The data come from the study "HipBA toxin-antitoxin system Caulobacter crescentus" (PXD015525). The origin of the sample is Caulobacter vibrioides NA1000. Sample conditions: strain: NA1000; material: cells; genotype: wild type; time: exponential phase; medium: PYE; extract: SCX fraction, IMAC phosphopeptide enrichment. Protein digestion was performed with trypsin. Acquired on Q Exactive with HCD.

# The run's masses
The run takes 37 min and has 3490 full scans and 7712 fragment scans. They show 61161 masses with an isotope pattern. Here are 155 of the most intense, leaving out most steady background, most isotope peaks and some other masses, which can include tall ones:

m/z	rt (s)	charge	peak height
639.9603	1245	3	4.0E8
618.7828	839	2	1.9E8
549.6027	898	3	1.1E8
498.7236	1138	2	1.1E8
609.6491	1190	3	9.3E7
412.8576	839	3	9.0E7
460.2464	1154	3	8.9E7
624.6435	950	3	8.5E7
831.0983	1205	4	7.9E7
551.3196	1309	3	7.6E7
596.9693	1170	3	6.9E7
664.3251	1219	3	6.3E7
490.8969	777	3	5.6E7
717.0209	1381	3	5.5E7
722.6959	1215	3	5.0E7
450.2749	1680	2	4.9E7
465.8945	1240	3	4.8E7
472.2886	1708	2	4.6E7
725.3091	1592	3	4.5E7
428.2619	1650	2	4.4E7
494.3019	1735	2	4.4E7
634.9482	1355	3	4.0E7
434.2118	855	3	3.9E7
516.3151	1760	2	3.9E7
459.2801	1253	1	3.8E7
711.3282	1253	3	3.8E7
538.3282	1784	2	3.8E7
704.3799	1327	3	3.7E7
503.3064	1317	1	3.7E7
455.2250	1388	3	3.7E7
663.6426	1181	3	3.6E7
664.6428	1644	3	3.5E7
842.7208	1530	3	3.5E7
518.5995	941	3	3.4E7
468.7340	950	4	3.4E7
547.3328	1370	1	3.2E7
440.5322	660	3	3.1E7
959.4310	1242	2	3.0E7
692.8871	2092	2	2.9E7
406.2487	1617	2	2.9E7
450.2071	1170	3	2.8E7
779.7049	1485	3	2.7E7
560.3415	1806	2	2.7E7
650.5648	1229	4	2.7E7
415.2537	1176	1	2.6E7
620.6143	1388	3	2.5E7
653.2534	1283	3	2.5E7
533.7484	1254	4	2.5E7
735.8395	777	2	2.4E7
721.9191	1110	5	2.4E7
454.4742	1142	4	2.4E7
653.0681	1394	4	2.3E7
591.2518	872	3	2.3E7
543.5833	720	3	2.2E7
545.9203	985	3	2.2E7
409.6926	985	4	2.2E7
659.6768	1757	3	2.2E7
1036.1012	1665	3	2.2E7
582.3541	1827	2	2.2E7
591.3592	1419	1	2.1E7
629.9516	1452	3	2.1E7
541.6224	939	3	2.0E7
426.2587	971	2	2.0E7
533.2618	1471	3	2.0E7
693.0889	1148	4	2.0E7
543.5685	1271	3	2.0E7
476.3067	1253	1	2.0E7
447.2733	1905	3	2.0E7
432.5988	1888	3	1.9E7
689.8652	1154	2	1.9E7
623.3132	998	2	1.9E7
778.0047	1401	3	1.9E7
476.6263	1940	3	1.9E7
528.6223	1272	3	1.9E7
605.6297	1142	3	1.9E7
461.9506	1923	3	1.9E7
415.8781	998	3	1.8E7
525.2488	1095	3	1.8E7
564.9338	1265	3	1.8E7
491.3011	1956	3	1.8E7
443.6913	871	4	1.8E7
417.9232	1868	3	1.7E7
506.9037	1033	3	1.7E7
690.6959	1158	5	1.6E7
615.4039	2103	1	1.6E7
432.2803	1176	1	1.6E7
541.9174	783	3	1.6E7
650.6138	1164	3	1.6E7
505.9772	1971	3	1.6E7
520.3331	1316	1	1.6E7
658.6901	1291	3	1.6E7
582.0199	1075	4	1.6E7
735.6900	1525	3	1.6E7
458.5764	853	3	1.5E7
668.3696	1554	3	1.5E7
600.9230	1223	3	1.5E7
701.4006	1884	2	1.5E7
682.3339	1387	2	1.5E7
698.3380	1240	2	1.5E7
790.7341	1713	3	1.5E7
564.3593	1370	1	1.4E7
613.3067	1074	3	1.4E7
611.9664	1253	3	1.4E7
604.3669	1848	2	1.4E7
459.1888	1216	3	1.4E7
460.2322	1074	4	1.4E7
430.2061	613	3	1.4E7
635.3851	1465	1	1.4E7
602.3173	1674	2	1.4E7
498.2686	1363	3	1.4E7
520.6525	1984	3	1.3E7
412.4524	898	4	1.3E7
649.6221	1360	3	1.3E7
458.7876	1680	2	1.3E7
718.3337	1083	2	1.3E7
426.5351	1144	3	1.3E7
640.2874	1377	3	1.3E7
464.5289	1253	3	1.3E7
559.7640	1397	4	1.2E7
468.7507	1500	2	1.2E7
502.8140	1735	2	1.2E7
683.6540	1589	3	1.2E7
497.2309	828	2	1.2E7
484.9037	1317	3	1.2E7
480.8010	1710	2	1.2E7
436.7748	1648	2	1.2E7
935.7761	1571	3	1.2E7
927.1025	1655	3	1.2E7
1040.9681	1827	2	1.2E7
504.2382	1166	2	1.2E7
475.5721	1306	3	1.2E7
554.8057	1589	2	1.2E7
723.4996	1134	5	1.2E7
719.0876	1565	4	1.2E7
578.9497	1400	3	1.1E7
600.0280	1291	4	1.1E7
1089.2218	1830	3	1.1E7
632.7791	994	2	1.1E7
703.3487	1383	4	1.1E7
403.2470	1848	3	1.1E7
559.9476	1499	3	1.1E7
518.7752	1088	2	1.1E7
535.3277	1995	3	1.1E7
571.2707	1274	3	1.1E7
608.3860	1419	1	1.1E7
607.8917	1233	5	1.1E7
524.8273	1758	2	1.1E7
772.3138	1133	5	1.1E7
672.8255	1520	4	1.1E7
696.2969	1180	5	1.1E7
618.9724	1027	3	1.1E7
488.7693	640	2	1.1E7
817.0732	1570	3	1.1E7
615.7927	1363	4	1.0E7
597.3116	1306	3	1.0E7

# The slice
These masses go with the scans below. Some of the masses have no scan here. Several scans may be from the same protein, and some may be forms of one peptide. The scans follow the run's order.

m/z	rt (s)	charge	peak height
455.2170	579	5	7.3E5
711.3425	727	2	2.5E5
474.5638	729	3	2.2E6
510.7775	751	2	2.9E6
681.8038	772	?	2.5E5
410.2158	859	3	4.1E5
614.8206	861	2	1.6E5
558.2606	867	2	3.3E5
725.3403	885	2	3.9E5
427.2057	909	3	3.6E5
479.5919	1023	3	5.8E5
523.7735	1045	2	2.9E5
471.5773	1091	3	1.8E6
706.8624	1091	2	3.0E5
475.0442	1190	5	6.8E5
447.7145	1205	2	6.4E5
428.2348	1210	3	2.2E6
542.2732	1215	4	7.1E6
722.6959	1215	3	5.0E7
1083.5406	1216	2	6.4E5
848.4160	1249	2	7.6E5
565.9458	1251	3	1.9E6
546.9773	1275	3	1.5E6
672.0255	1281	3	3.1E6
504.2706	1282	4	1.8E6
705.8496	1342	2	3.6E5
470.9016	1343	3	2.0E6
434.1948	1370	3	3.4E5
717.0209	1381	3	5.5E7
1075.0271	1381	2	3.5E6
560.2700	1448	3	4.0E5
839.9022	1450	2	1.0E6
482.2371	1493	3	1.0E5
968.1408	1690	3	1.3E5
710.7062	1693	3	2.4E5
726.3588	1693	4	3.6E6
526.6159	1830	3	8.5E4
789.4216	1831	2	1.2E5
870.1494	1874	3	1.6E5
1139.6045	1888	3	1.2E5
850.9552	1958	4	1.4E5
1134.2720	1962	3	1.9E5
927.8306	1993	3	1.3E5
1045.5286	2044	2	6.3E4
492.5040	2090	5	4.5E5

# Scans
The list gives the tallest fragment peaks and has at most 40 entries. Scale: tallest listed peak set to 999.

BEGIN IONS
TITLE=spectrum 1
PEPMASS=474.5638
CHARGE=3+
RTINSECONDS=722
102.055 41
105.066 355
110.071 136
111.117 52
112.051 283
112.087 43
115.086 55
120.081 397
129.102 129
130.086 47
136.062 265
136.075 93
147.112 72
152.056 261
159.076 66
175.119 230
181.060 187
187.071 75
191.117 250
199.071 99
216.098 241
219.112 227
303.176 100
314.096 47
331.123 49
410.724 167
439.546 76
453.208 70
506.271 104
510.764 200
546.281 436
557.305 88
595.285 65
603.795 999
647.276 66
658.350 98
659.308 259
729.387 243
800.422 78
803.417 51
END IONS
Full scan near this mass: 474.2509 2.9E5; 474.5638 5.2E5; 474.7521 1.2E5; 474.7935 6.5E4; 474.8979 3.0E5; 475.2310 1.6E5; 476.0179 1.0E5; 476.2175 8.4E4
Potential peptides:
1. SQDAAESARPYAR (99%)
Marked peaks:
ion	m/z
y11(2+)	603.795
y10(2+)	546.281
y12-NH3(2+)	659.308
b2	216.098
y1	175.119
y9(2+)	510.764
y7(2+)	410.724
y4	506.271
b2-NH3	199.071
Y immonium	136.075
internal-DA	187.071
internal-SA	159.076
y11-NH3(2+)	595.285
y7-NH3	803.417
b3	331.123
b3-NH3	314.096
R-NH3 immonium	112.087
E immonium	102.055

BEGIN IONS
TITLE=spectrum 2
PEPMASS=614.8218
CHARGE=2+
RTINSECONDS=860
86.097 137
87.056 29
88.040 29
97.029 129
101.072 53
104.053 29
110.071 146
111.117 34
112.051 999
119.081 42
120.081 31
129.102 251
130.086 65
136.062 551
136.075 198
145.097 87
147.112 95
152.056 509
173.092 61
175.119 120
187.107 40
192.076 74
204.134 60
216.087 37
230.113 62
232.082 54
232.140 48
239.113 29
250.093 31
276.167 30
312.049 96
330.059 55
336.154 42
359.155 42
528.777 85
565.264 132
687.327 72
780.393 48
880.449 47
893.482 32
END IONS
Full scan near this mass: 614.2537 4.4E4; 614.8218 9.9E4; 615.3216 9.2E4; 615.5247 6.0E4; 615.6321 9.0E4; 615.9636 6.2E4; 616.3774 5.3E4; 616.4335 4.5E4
Potential peptides:
1. TAYLYRQEGK (99%)
Marked peaks:
ion	m/z
y1-H2O	129.102
Y immonium	136.075
L/I immonium	86.097
y1	147.112
a2	145.097
y8(2+)	528.777
y1-NH3	130.086
b2	173.092
y2	204.134
Q immonium	101.072
y6	780.393
b3	336.154
y2-NH3	187.107
y7	893.482

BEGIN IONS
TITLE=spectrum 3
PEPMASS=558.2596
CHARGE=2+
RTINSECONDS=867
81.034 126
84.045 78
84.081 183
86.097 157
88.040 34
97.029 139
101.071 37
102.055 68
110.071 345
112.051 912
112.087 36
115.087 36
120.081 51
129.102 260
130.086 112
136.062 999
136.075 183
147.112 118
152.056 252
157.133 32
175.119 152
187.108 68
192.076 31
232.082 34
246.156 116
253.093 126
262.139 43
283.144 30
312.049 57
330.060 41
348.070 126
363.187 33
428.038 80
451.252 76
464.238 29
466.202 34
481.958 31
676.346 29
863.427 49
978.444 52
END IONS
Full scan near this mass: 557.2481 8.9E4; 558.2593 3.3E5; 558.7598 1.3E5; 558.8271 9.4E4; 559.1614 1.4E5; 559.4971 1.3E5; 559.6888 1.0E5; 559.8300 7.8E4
Potential peptides:
1. HDGGVWTTDK (99%)
Marked peaks:
ion	m/z
H immonium	110.071
y1-H2O	129.102
K-NH3 immonium	84.081
b2	253.093
y1	147.112
y1-NH3	130.086
y9	978.444
y8	863.427
y2	262.139
D immonium	88.040
b5	466.202
y3	363.187
y4	464.238

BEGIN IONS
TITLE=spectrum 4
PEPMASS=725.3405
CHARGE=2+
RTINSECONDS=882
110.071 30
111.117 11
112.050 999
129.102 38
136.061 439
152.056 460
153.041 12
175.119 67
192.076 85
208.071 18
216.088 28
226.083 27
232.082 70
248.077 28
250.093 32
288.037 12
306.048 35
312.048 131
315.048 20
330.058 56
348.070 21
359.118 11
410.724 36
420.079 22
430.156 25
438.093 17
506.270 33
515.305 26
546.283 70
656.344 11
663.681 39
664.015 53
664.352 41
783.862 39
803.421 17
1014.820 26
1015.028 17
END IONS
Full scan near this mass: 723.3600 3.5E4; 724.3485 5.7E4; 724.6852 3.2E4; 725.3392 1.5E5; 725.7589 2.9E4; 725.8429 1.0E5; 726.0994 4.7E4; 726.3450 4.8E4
Potential peptides:
1. (+27.99)-SQDAAESARPYAR (40%)
Marked peaks:
ion	m/z
y10(2+)	546.283
y1	175.119
y7(2+)	410.724
y4	506.270
b2-H2O	226.083
b4	430.156
y7-NH3	803.421
b3	359.118

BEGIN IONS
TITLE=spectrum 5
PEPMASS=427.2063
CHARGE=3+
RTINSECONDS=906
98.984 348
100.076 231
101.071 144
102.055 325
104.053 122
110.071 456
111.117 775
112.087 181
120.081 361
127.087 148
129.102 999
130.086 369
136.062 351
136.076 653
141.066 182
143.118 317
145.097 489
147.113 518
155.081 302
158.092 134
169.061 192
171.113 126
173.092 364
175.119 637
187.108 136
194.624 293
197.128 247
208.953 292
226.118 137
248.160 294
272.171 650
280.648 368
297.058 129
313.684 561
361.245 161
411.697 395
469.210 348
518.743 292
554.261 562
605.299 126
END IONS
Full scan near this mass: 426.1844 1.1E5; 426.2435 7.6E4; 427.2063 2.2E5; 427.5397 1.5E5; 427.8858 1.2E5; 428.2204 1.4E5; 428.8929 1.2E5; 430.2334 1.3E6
Potential peptides:
1. ATAVDFDGDGRR (99%)
Marked peaks:
ion	m/z
y1	175.119
y10(2+)	554.261
a2	145.097
y7(2+)	411.697
y5(2+)	280.648
b2	173.092
F immonium	120.081
y8(2+)	469.210
b2-H2O	155.081
y3(2+)	194.624
y9(2+)	518.743
R-NH3 immonium	112.087
b3-H2O	226.118
y1-NH3	158.092
b6	605.299

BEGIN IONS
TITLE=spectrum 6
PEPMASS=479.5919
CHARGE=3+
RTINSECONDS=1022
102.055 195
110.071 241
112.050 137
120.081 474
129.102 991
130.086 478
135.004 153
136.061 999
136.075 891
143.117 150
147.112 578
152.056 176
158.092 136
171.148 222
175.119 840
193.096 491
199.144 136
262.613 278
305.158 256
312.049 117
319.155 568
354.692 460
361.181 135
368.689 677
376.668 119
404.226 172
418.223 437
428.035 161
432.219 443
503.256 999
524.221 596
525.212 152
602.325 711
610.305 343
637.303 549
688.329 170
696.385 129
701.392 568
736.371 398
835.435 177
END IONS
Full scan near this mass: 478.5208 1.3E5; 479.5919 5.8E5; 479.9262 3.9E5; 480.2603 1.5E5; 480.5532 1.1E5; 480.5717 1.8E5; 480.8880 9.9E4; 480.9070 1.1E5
Potential peptides:
1. DDRHLVVVAAADR (99%)
Marked peaks:
ion	m/z
y5	503.256
y1	175.119
y6	602.325
b6(2+)	368.689
b4	524.221
b5(2+)	319.155
y7	701.392
b5	637.303
y4	432.219
b7(2+)	418.223
b6	736.371
b4(2+)	262.613
H immonium	110.071
internal-VV-CO	171.148
b7	835.435
y1-NH3	158.092
internal-VV	199.144
y3	361.181

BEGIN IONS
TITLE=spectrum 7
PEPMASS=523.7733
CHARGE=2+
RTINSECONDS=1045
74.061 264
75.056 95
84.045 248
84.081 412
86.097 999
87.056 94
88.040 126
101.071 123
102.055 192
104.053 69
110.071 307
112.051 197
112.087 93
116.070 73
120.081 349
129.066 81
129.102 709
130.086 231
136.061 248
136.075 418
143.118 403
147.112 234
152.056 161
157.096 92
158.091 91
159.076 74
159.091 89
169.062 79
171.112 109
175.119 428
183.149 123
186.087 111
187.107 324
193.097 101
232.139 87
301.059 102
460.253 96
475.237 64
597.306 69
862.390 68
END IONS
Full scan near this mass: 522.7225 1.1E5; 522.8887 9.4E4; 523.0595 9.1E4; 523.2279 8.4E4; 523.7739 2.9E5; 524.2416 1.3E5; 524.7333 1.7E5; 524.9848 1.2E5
Potential peptides:
1. AERESLWR (30%)
Marked peaks:
ion	m/z
L/I immonium	86.097
y1	175.119
E-H2O immonium	84.045
E immonium	102.055
R-NH3 immonium	112.087
y1-NH3	158.091
W immonium	159.091

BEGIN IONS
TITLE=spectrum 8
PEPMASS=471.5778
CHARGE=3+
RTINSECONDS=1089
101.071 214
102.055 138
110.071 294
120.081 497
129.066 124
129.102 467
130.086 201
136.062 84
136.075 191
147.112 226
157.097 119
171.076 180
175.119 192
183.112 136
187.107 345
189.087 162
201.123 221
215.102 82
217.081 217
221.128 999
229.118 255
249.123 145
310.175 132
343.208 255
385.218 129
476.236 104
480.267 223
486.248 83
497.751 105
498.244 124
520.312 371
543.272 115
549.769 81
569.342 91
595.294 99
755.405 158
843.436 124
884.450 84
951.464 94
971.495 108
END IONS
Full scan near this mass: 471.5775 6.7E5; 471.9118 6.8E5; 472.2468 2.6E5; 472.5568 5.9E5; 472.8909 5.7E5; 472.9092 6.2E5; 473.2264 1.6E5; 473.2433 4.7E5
Potential peptides:
1. IDVNGADAHPLYK (99%)
Marked peaks:
ion	m/z
y1-H2O	129.102
y4	520.312
H immonium	110.071
b2	229.118
y1	147.112
a2	201.123
y1-NH3	130.086
Y immonium	136.075
y2	310.175
y7	843.436
y10(2+)	543.272
y9	971.495
y9(2+)	486.248

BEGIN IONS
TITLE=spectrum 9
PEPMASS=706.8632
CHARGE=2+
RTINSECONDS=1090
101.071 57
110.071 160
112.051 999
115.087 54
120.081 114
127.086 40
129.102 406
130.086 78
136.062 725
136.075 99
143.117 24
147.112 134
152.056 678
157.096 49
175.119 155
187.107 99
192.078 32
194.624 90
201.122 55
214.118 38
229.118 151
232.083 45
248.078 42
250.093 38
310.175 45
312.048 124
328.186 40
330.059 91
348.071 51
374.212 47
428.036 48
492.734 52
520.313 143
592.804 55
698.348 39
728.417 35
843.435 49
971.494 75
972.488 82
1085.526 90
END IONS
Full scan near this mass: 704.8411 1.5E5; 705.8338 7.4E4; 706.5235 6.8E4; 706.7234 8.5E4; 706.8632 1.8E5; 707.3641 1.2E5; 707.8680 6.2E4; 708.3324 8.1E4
Same neutral mass as scan 8, at another charge and at about the same time. The peaks in common include scan 8's b2, y1, y2, y4, y7 and y9.
Potential peptides:
1. IDVNGADAHPLYK (99%)
Marked peaks:
ion	m/z
y1-H2O	129.102
H immonium	110.071
b2	229.118
y4	520.313
y1	147.112
Y immonium	136.075
y10	1085.526
y1-NH3	130.086
y9	971.494
y11(2+)	592.804
a2	201.122
y7	843.435
y2	310.175
b3	328.186
prec-NH3(2+)	698.348

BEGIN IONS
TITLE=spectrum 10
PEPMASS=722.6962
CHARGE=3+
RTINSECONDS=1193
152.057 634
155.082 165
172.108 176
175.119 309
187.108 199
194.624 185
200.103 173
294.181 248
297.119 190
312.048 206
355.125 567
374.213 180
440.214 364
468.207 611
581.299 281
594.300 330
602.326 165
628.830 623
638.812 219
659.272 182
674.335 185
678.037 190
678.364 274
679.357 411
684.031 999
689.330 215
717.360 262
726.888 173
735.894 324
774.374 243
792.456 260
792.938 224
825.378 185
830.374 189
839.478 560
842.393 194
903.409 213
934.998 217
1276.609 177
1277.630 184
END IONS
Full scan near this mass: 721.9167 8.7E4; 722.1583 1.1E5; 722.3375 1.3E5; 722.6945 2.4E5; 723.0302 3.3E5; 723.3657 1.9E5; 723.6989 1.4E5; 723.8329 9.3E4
Potential peptides:
1. QADGLLLTPS(+79.97)HNPPRDGGIK (85%)
Marked peaks:
ion	m/z
y12-H3PO4(2+)	628.830
b5-NH3	468.207
b4-NH3	355.125
y8	839.478
y13-H3PO4(2+)	679.357
y14-H3PO4(2+)	735.894
b6-NH3	581.299
y18-H3PO4(2+)	934.998
b3-H2O	297.119
a2	172.108
b2	200.103

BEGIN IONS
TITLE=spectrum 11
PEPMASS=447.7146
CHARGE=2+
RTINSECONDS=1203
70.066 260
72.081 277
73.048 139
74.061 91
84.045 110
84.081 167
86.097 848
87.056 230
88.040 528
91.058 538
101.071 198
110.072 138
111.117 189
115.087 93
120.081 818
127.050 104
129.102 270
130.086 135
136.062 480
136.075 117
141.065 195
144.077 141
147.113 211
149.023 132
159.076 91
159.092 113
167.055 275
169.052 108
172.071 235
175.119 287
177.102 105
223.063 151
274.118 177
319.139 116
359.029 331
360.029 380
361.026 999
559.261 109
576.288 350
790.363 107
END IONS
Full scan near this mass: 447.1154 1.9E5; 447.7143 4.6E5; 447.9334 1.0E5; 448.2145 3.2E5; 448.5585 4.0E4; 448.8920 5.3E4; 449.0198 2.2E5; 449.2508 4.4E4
Potential peptides:
1. NGFQSWR (75%)
Marked peaks:
ion	m/z
F immonium	120.081
y4	576.288
y1	175.119
b2	172.071
a1	87.056
Q immonium	101.071
a2	144.077
b3	319.139
W immonium	159.092
Q-NH3 immonium	84.045
y4-NH3	559.261

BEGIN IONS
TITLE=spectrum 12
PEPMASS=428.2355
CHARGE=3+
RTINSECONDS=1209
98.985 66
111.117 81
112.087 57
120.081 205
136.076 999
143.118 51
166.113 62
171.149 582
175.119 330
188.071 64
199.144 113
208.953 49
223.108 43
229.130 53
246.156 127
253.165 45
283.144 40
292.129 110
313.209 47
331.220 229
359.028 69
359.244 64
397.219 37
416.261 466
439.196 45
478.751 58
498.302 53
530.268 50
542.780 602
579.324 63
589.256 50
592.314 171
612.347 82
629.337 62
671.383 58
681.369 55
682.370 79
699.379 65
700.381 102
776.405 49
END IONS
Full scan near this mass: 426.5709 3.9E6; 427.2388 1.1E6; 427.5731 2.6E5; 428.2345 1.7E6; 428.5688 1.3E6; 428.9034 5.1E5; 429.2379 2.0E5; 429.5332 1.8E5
Potential peptides:
1. VVGAYFVTDRR (99%)
Marked peaks:
ion	m/z
Y immonium	136.076
y9(2+)	542.780
a2	171.149
y1	175.119
y2	331.220
F immonium	120.081
y10(2+)	592.314
b2	199.144
internal-GAY	292.129
y2(2+)	166.113
y5-NH3	629.337
y7(2+)	478.751
R-NH3 immonium	112.087
y4-NH3	530.268
y6-NH3	776.405
y2-H2O	313.209
internal-GAYF	439.196
y6(2+)	397.219

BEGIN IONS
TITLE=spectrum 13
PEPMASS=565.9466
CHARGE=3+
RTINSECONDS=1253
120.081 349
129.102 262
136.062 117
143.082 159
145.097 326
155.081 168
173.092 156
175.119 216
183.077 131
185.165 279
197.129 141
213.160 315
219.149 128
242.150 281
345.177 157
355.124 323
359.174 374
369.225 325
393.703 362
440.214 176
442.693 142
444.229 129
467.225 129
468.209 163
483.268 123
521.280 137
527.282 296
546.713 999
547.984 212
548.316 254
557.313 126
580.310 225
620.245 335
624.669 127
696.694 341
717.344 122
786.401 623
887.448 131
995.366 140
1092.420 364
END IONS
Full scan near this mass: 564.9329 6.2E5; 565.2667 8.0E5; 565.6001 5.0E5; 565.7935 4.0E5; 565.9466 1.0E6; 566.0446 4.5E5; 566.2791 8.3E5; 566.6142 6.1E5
Potential peptides:
1. QADGLLLTPS(+79.97)HNPPR (99%)
Marked peaks:
ion	m/z
y7-H3PO4	786.401
y7-H3PO4(2+)	393.703
y3	369.225
b4-NH3	355.124
b6-H2O	580.310
y1	175.119
b5-NH3	468.209
y6-H3PO4(2+)	345.177
y7(2+)	442.693
b2-NH3	183.077
y8-H3PO4	887.448
y8-H3PO4(2+)	444.229
b5-H2O	467.225
y10-H3PO4(2+)	557.313
y4	483.268

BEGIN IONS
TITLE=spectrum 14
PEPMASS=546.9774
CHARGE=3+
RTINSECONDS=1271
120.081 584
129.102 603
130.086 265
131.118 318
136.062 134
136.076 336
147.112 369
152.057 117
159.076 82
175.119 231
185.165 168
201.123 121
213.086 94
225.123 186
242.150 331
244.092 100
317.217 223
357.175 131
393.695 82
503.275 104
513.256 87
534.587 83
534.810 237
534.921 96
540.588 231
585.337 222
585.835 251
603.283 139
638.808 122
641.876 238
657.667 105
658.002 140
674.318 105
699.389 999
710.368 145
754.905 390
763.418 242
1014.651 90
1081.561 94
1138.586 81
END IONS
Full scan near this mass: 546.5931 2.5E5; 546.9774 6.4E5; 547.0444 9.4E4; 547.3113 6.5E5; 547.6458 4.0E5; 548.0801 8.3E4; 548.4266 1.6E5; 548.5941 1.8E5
Potential peptides:
1. LQDLTGARPQLEGLK (99%)
Marked peaks:
ion	m/z
y13(2+)	699.389
y1-H2O	129.102
y14-NH3(2+)	754.905
y1	147.112
b2	242.150
y1-NH3	130.086
y11(2+) M+1	585.835
y14(2+)	763.418
y12(2+)	641.876
y10(2+)	534.810
y3	317.217
y11(2+)	585.337
b2-NH3	225.123
b3	357.175
internal-QD	244.092
internal-TG	159.076

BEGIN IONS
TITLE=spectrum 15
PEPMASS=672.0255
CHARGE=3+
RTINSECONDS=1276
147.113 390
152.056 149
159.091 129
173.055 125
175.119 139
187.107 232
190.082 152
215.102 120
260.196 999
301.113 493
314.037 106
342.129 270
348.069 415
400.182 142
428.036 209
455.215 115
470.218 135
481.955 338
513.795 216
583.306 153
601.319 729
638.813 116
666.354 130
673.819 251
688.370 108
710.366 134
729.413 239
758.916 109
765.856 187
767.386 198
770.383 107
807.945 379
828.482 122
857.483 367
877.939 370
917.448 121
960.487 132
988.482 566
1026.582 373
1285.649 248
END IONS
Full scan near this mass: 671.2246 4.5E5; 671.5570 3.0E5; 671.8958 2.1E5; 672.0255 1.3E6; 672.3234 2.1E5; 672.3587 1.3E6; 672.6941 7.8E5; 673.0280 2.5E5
Potential peptides:
1. DGQVVDRFAPTVKPEDLK (99%)
Marked peaks:
ion	m/z
y2	260.196
y5	601.319
b9	988.482
b3	301.113
y1	147.113
y14(2+)	807.945
y9	1026.582
b16(2+)	877.939
y15(2+)	857.483
internal-PED	342.129
b12	1285.649
y6	729.413
internal-VD-CO	187.107
y9(2+)	513.795
y5-H2O	583.306
b4	400.182
a9	960.487
prec-NH3(3+)	666.354
b2	173.055
y7	828.482
b8	917.448
internal-VD	215.102
internal-PEDL	455.215
b7	770.383

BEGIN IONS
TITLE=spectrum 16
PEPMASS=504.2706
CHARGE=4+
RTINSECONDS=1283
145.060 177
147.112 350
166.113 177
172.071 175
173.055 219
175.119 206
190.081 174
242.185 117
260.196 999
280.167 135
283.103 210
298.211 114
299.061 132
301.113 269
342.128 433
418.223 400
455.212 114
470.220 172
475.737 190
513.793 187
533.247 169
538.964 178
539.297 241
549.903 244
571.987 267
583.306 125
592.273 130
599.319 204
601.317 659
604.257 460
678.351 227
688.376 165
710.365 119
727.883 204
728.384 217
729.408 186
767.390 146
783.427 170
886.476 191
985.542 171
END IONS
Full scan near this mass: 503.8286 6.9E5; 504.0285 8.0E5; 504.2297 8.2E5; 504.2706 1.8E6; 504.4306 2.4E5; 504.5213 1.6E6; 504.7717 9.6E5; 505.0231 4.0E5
The same neutral mass as scan 15, at another charge and at about the same time. The peaks in common include that scan's b2, b3, y1, y2, y5, y6 and y9(2+).
Potential peptides:
1. DGQVVDRFAPTVKPEDLK (90%)
Marked peaks:
ion	m/z
y2	260.196
y5	601.317
internal-PED	342.128
y1	147.112
b3	301.113
y15(3+)	571.987
y14(3+) M+1	539.297
b2	173.055
b3-H2O	283.103
y9(2+)	513.793
y6	729.408
y14(3+)	538.964
a2	145.060
internal-KPED	470.220
y5-H2O	583.306
y2-H2O	242.185
internal-PEDL	455.212

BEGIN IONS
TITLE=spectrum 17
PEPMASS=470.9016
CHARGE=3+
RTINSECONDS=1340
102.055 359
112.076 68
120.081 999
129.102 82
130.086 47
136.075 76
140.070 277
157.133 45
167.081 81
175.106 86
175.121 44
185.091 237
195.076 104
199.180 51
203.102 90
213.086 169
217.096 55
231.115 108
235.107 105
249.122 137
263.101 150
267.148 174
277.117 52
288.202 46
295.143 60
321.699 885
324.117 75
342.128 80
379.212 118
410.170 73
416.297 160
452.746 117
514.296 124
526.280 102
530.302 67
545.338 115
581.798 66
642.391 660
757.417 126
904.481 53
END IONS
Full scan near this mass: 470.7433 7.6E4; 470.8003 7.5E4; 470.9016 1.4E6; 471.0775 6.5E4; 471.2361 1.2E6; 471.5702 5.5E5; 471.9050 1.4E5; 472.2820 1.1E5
Potential peptides:
1. ETEFFDPELRK (99%)
Marked peaks:
ion	m/z
F immonium	120.081
y5(2+)	321.699
y5	642.391
a1	102.055
internal-FF-CO	267.148
b2-H2O	213.086
y3	416.297
internal-FD	263.101
internal-EF-CO	249.122
y6	757.417
y6(2+)	379.212
y7(2+)	452.746
y4	545.338
internal-FD-CO	235.107
y8(2+)	526.280
a2	203.102
y1-H2O	129.102
b3-H2O	342.128
internal-FFD	410.170
y9-H2O(2+)	581.798
internal-FF	295.143
y7	904.481
internal-EF	277.117
y1-NH3	130.086

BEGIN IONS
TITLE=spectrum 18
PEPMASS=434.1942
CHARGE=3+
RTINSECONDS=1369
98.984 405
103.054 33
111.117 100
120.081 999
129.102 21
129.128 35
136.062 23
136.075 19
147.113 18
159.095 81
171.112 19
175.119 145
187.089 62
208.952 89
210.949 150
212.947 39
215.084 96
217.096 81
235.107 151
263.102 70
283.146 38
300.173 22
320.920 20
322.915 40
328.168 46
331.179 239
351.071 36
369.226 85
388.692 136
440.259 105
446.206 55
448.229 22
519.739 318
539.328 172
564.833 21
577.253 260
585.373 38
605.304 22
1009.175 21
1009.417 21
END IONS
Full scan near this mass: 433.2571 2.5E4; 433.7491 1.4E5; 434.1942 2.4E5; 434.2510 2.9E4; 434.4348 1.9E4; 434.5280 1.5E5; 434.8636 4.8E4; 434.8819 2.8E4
Potential peptides:
1. FDFDDGRWSR (99%)
Marked peaks:
ion	m/z
F immonium	120.081
y8(2+)	519.739
y9(2+)	577.253
y5(2+)	331.179
a2	235.107
y1	175.119
y6(2+)	388.692
b2	263.102
y7(2+)	446.206
y3	448.229

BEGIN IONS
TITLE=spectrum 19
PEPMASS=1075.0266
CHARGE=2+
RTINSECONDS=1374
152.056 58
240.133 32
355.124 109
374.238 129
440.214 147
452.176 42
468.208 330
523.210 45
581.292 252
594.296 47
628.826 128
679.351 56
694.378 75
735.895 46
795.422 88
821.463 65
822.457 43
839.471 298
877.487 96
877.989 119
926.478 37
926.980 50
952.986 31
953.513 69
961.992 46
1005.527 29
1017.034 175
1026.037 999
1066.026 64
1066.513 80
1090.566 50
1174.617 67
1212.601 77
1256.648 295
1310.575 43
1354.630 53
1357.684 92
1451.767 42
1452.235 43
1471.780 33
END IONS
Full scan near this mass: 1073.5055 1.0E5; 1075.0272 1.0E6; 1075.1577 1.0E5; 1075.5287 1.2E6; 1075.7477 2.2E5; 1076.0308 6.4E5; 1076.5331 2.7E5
Potential peptides:
1. (-17.03)-QADGLLLTPS(+79.97)HNPPRDGGIK (99%)
Marked peaks:
ion	m/z
prec-H3PO4(2+)	1026.037
b5	468.208
y8	839.471
y12-H3PO4	1256.648
b6	581.292
a5	440.214
y4	374.238
y12-H3PO4(2+)	628.826
y17-H3PO4(2+) M+1	877.989
b4	355.124
y17-H3PO4(2+)	877.487
y13-H3PO4	1357.684
b8	795.422
prec-NH3(2+)	1066.513
b12-H3PO4	1212.601
b7	694.378
y9	953.513
y8-H2O	821.463
prec-H2O(2+)	1066.026
y13-H3PO4(2+)	679.351
y12	1354.630
y17(2+) M+1	926.980
y10	1090.566
y14-H3PO4(2+)	735.895
b12	1310.575
y17(2+)	926.478
b19-H3PO4(2+)	952.986

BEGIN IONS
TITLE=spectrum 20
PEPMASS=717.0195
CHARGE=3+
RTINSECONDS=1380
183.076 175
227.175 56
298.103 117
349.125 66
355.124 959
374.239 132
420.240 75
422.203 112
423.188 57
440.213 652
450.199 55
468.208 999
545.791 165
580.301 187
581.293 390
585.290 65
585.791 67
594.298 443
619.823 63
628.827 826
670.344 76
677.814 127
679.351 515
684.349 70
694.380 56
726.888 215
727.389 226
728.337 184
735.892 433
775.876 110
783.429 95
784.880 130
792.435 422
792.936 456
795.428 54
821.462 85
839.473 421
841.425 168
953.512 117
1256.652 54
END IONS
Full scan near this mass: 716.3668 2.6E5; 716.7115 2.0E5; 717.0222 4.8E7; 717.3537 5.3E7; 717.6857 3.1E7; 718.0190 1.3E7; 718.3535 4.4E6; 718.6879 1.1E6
The same neutral mass as scan 19, in a different charge state and at about the same time. The peaks in common include that scan's b4, b5, b6, b7, b8, y4, y8 and y9.
Potential peptides:
1. (-17.03)-QADGLLLTPS(+79.97)HNPPRDGGIK (99%)
Marked peaks:
ion	m/z
b5	468.208
b4	355.124
y12-H3PO4(2+)	628.827
a5	440.213
y13-H3PO4(2+)	679.351
y15-H3PO4(2+) M+1	792.936
y14-H3PO4(2+)	735.892
y15-H3PO4(2+)	792.435
y8	839.473
b6	581.293
y11-H3PO4(2+)	580.301
y13(2+)	728.337
b2	183.076
y15(2+)	841.425
y10(2+)	545.791
y4	374.239
y14(2+)	784.880
y12(2+)	677.814
y9	953.512
b3	298.103
y14-H2O(2+)	775.876
y8-H2O	821.462
y8(2+)	420.240
internal-LL	227.175
b7	694.380
b5-H2O	450.199
y12-H3PO4	1256.652
b8	795.428

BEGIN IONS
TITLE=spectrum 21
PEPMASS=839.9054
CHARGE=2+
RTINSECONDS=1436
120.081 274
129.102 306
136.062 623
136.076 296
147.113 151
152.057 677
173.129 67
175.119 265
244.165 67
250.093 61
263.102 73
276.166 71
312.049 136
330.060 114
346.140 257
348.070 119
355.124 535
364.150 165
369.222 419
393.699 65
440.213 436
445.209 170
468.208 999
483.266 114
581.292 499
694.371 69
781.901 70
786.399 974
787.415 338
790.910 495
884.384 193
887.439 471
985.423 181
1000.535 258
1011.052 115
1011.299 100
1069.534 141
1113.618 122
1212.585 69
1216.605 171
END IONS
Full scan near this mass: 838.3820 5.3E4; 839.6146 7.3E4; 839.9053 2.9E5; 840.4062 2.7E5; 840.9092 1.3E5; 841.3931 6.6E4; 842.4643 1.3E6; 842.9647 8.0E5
Against scan 13, the neutral mass is about 17.02 Da lighter. Recurring here: that scan's y1, y3 and y4.
Potential peptides:
1. (-17.03)-QADGLLLTPS(+79.97)HNPPR (99%)
Marked peaks:
ion	m/z
b5	468.208
y7-H3PO4	786.399
b4	355.124
b6	581.292
prec-H3PO4(2+)	790.910
y8-H3PO4	887.439
a5	440.213
y3	369.222
y1	175.119
y9-H3PO4	1000.535
y8	985.423
y10-H3PO4	1113.618
y4	483.266
b7	694.371
y7-H3PO4(2+)	393.699

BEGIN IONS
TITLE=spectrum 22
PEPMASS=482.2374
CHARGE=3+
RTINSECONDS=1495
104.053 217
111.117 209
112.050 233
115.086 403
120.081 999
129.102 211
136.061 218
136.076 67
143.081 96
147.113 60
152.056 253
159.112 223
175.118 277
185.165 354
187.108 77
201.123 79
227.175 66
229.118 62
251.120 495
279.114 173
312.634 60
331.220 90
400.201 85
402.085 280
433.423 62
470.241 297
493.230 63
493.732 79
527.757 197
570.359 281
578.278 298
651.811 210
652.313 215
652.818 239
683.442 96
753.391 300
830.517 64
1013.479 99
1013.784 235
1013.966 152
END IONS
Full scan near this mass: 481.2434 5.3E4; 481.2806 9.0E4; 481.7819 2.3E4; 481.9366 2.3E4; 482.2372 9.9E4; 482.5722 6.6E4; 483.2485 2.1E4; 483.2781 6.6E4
Potential peptides:
1. AAFTDAFNFERR (99%)
Marked peaks:
ion	m/z
F immonium	120.081
a2	115.086
y9(2+)	578.278
y7(2+)	470.241
y1	175.118
y10(2+) M+2	652.818
y10(2+) M+1	652.313
y10(2+)	651.811
y8(2+)	527.757
b2	143.081
y2	331.220

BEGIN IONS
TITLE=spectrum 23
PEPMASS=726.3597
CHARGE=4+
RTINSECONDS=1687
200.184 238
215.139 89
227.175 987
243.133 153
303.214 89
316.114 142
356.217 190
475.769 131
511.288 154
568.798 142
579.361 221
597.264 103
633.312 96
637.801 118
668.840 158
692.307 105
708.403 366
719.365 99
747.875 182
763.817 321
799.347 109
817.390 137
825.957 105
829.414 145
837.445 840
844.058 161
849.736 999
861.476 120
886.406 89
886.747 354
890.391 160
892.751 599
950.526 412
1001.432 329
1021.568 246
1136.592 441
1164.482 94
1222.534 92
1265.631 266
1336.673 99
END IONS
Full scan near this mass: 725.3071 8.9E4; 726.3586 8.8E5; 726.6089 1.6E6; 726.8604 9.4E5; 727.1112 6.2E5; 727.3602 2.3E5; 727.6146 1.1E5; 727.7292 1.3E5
Potential peptides:
1. LIEPTAYRGEDYGTAEDAIEEYLRK (99%)
Marked peaks:
ion	m/z
y22(3+)	849.736
b2	227.175
y6	837.445
y23(3+)	892.751
y9	1136.592
y7	950.526
y5	708.403
y10	1265.631
y8	1021.568
y4	579.361
b3	356.217
y13(2+)	747.875
y11(2+)	668.840
y8(2+)	511.288
internal-IE	243.133
y9(2+)	568.798
internal-AED	316.114
y21(3+)	817.390
y7(2+)	475.769
y11	1336.673
y12(2+)	719.365
internal-IE-CO	215.139
y2	303.214

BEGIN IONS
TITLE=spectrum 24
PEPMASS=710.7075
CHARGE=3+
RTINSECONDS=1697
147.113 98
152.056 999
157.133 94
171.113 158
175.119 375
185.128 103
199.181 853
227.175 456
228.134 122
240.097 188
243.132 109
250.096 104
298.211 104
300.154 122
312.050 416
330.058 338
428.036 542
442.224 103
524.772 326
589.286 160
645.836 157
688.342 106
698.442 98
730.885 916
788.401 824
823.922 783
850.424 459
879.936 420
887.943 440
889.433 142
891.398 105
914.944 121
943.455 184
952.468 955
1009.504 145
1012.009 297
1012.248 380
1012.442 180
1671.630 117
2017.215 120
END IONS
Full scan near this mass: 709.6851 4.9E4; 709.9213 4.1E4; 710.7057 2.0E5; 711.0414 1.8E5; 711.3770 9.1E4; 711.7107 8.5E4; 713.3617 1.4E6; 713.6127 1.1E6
Potential peptides:
1. LLEQADGLIEGFRPGVMER (99%)
Marked peaks:
ion	m/z
y17(2+)	952.468
y13(2+)	730.885
a2	199.181
y14(2+)	788.401
y15(2+)	823.922
b2	227.175
y16(2+)	887.943
y1	175.119
y9(2+)	524.772
y17-H2O(2+)	943.455
y10(2+)	589.286
internal-GL	171.113
y11(2+)	645.836
internal-IEG	300.154
internal-LE	243.132
y6	688.342

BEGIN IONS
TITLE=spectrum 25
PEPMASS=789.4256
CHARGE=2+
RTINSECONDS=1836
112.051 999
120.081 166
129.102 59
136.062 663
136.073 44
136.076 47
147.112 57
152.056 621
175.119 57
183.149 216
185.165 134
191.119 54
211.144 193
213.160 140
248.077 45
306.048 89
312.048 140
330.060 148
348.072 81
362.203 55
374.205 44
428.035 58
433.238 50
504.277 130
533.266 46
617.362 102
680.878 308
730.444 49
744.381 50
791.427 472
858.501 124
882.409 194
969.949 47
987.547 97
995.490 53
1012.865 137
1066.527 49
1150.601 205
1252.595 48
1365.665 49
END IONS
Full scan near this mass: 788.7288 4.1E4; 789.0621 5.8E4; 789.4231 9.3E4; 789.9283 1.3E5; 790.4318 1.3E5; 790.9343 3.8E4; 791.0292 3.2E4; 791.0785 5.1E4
Potential peptides:
1. LVLADALWYTQER (90%)
Marked peaks:
ion	m/z
y6	882.409
b2	213.160
a2	185.165
y1	175.119
y7	995.490
y8	1066.527
y11	1365.665
y10	1252.595
Y immonium	136.076
y4	533.266

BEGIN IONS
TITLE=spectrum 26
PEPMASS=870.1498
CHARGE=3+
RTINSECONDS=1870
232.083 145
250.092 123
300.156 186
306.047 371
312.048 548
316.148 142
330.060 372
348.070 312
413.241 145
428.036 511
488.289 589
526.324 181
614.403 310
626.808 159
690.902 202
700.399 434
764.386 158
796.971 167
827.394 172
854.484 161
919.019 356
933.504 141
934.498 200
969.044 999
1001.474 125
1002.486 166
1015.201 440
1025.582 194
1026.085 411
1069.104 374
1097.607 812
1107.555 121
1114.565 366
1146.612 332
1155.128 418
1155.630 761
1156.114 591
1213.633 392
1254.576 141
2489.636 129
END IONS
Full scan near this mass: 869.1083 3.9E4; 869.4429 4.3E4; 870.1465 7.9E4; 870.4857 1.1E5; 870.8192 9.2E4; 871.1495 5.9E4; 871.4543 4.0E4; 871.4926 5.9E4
Potential peptides:
1. VSLDGSLTQDLVLARPDVDVAGLVR (90%)
Marked peaks:
ion	m/z
y18(2+)	969.044
y21(2+)	1097.607
y22(2+) M+1	1155.630
y22(2+)	1155.128
y19(2+) M+1	1026.085
y20(2+)	1069.104
y22-NH3(2+)	1146.612
y6	614.403
y13(2+)	690.902
y19(2+)	1025.582
y15(2+)	796.971
y16(2+)	854.484
internal-SLD	316.148

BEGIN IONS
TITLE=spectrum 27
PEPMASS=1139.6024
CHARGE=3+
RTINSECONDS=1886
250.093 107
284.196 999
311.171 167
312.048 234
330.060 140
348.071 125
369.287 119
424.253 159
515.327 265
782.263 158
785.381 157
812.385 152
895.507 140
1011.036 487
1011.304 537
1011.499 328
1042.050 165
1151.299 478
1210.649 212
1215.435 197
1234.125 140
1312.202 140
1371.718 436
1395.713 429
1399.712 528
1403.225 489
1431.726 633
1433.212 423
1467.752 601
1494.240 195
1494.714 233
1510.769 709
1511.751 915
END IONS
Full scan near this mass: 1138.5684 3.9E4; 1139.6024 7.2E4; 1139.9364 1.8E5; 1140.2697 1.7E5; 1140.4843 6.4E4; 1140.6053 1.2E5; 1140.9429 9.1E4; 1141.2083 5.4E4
Potential peptides:
1. AVLLSAGPEIEEFAIRLPDGQPM(+15.99)APAPDVAVAR (90%)
Marked peaks:
ion	m/z
b3	284.196
y29(2+)	1510.769
y27(2+)	1431.726
y26(2+)	1403.225
y14	1395.713
y5	515.327
y12	1210.649
y9	895.507

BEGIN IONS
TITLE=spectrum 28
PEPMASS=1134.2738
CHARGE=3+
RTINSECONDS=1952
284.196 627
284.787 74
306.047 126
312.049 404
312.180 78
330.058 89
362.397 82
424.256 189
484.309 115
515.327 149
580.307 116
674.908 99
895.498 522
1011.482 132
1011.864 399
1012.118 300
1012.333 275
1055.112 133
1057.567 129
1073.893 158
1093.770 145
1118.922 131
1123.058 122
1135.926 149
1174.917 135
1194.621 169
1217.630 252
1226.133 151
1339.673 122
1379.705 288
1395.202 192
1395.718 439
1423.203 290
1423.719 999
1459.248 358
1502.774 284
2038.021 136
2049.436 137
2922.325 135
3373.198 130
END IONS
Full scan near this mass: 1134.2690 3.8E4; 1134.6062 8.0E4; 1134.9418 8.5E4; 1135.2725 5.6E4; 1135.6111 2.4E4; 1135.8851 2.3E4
Relative to scan 27, the neutral mass is about 15.99 Da lighter. The peaks in common include that scan's b3, y5 and y9. Moved by the same mass, divided by the ion's charge: that scan's y14 to 1379.705, y26(2+) to 1395.202, y27(2+) to 1423.719, y29(2+) to 1502.774.
Potential peptides:
1. AVLLSAGPEIEEFAIRLPDGQPMAPAPDVAVAR (90%)
Marked peaks:
ion	m/z
y27(2+)	1423.719
b3	284.196
y9	895.498
y28(2+)	1459.248
y14	1379.705
y29(2+)	1502.774
y26(2+)	1395.202
y12	1194.621
y5	515.327
b5	484.309

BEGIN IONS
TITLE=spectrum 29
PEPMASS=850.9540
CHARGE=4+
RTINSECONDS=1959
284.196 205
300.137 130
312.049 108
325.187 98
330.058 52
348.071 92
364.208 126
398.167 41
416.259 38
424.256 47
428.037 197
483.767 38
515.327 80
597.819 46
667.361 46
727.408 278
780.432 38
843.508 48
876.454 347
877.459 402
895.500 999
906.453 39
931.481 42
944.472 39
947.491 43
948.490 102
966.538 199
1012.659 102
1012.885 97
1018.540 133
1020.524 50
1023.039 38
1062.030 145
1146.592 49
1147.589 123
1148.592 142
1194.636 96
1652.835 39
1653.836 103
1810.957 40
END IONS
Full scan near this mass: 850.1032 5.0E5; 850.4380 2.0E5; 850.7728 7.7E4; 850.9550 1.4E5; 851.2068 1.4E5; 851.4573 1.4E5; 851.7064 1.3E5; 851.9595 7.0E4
Same neutral mass as scan 28, at another charge and at about the same time. Recurring here: that scan's b3, y5, y9 and y12.
Potential peptides:
1. AVLLSAGPEIEEFAIRLPDGQPMAPAPDVAVAR (90%)
Marked peaks:
ion	m/z
y9	895.500
y7	727.408
b3	284.196
y10	966.538
internal-PMA	300.137
y7(2+)	364.208
y12	1194.636
y5	515.327
y12(2+)	597.819
internal-PDGQ	398.167
y4	416.259
y10(2+)	483.767
y20(2+)	1023.039
y8-H2O	780.432

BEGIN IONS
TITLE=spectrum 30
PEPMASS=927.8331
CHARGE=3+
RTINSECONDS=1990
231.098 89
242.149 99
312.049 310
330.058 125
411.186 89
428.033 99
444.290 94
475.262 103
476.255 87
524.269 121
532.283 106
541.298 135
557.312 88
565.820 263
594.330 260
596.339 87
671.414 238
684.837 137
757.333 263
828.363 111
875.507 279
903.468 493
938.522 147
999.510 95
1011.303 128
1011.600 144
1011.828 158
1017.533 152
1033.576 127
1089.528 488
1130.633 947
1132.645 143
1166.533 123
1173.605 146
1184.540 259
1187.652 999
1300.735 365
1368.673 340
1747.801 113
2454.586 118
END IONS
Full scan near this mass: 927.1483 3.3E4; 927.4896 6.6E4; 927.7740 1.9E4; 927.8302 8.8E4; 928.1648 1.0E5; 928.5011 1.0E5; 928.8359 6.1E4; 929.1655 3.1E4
Potential peptides:
1. QIGELPTSGEGDLAILGPGTGFGVAGLVR (90%)
Marked peaks:
ion	m/z
y13	1187.652
y12	1130.633
y14	1300.735
b14	1368.673
y9	875.507
y12(2+)	565.820
y13(2+)	594.330
b12	1184.540
y7	671.414
b5	541.298
y11	1033.576
b12-H2O	1166.533
b5-NH3	524.269
b2	242.149
y4	444.290
b4-NH3	411.186

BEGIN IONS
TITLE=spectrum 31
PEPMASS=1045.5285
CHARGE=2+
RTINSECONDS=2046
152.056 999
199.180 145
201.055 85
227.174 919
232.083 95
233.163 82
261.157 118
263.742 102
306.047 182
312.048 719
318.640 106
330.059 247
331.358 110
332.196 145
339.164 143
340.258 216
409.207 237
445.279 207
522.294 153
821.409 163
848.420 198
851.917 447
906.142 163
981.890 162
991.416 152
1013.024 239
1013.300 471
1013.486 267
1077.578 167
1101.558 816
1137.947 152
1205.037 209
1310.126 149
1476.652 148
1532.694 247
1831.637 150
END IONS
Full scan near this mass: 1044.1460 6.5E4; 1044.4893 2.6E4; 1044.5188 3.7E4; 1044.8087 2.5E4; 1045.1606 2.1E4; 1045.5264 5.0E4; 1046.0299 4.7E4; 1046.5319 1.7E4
Potential peptides:
1. LLLFAGGDSDPGVYYIFDK (90%)
Marked peaks:
ion	m/z
b2	227.174
y9	1101.558
y14	1532.694
y3	409.207
b3	340.258
internal-LLFA	445.279
y6	848.420
y4	522.294
a2	199.180
internal-LFA	332.196

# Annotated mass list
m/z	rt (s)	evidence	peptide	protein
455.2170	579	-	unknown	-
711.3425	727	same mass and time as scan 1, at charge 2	SQDAAESARPYAR	atpG
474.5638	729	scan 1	SQDAAESARPYAR	atpG
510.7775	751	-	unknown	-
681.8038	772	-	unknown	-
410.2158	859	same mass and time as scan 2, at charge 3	TAYLYRQEGK	Acylamino-acid-releasing enzyme (A0A0H3CC42)
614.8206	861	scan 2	TAYLYRQEGK	Acylamino-acid-releasing enzyme (A0A0H3CC42)
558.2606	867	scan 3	HDGGVWTTDK	Phosphoglucomutase (A0A0H3C2P3)
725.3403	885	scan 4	(+27.99)-SQDAAESARPYAR (only a guess)	atpG, if the peptide is right
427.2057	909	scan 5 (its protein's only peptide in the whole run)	ATAVDFDGDGRR	Membrane-bound lytic murein transglycosylase B (A0A0H3CBK3) (rests on one peptide)
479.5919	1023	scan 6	DDRHLVVVAAADR	atpG
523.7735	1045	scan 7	AERESLWR (only a guess)	pepA, if the peptide is right
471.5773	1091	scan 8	IDVNGADAHPLYK	Glutathione peroxidase (A0A0H3C8V1)
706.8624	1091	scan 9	IDVNGADAHPLYK	Glutathione peroxidase (A0A0H3C8V1)
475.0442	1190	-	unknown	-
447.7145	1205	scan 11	NGFQSWR (uncertain)	Acylamino-acid-releasing enzyme (A0A0H3CC42), if the peptide is right
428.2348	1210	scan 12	VVGAYFVTDRR	Acylamino-acid-releasing enzyme (A0A0H3CC42)
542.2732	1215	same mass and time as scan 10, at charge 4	QADGLLLTPS(+79.97)HNPPRDGGIK	Phosphoglucomutase (A0A0H3C2P3)
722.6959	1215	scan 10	QADGLLLTPS(+79.97)HNPPRDGGIK	Phosphoglucomutase (A0A0H3C2P3)
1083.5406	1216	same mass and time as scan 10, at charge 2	QADGLLLTPS(+79.97)HNPPRDGGIK	Phosphoglucomutase (A0A0H3C2P3)
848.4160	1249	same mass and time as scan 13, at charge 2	QADGLLLTPS(+79.97)HNPPR	Phosphoglucomutase (A0A0H3C2P3)
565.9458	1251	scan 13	QADGLLLTPS(+79.97)HNPPR	Phosphoglucomutase (A0A0H3C2P3)
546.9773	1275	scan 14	LQDLTGARPQLEGLK	Acylamino-acid-releasing enzyme (A0A0H3CC42)
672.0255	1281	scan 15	DGQVVDRFAPTVKPEDLK	Glutathione peroxidase (A0A0H3C8V1)
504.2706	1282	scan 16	DGQVVDRFAPTVKPEDLK	Glutathione peroxidase (A0A0H3C8V1)
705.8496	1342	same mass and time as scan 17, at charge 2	ETEFFDPELRK	Acylamino-acid-releasing enzyme (A0A0H3CC42)
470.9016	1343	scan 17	ETEFFDPELRK	Acylamino-acid-releasing enzyme (A0A0H3CC42)
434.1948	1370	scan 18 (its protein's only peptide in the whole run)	FDFDDGRWSR	Esterase lipase family protein (A0A0H3C2K6) (rests on one peptide)
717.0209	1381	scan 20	(-17.03)-QADGLLLTPS(+79.97)HNPPRDGGIK	Phosphoglucomutase (A0A0H3C2P3)
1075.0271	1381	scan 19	(-17.03)-QADGLLLTPS(+79.97)HNPPRDGGIK	Phosphoglucomutase (A0A0H3C2P3)
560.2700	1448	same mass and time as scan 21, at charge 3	(-17.03)-QADGLLLTPS(+79.97)HNPPR	Phosphoglucomutase (A0A0H3C2P3)
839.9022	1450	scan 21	(-17.03)-QADGLLLTPS(+79.97)HNPPR	Phosphoglucomutase (A0A0H3C2P3)
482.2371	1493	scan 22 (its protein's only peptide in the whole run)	AAFTDAFNFERR	CC_0911 (rests on one peptide)
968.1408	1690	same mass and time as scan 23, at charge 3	LIEPTAYRGEDYGTAEDAIEEYLRK	glk
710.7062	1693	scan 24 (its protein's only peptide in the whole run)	LLEQADGLIEGFRPGVMER	Alpha-methylacyl-CoA racemase (A0A0H3C7Q8) (rests on one peptide)
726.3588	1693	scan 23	LIEPTAYRGEDYGTAEDAIEEYLRK	glk
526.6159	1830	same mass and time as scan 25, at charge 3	LVLADALWYTQER	pepA
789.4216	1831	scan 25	LVLADALWYTQER	pepA
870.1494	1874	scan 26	VSLDGSLTQDLVLARPDVDVAGLVR	Acylamino-acid-releasing enzyme (A0A0H3CC42)
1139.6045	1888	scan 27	AVLLSAGPEIEEFAIRLPDGQPM(+15.99)APAPDVAVAR	flbD
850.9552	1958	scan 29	AVLLSAGPEIEEFAIRLPDGQPMAPAPDVAVAR	flbD
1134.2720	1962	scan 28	AVLLSAGPEIEEFAIRLPDGQPMAPAPDVAVAR	flbD
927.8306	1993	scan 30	QIGELPTSGEGDLAILGPGTGFGVAGLVR	glk
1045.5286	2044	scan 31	LLLFAGGDSDPGVYYIFDK	Acylamino-acid-releasing enzyme (A0A0H3CC42)
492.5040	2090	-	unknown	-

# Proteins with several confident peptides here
- Scans 1 and 6: 2 peptides of ATP synthase gamma chain (atpG, B8H5I1). These scans cover residues 35-47 and 75-87 of its 291 residues. Scan 4 may belong here too.
- Scans 2, 12, 14, 17, 26 and 31: 6 peptides of Acylamino-acid-releasing enzyme (CCNA_03355, A0A0H3CC42). These scans cover residues 236-245, 291-315, 322-343, 369-387 and 392-406 of its 661 residues. Scan 11 may belong here too.
- Scans 3, 10, 13, 19, 20 and 21: 3 peptides of Phosphoglucomutase (CCNA_00083, A0A0H3C2P3). These scans cover residues 136-155 and 401-410 of its 546 residues.
- Scans 8, 9, 15 and 16: 2 peptides of Glutathione peroxidase (CCNA_01804, A0A0H3C8V1). These scans cover residues 97-109 and 136-153 of its 160 residues.
- Scans 23 and 30: 2 peptides of Glucokinase (glk, B8GXA8). These scans cover residues 34-58 and 126-154 of its 331 residues.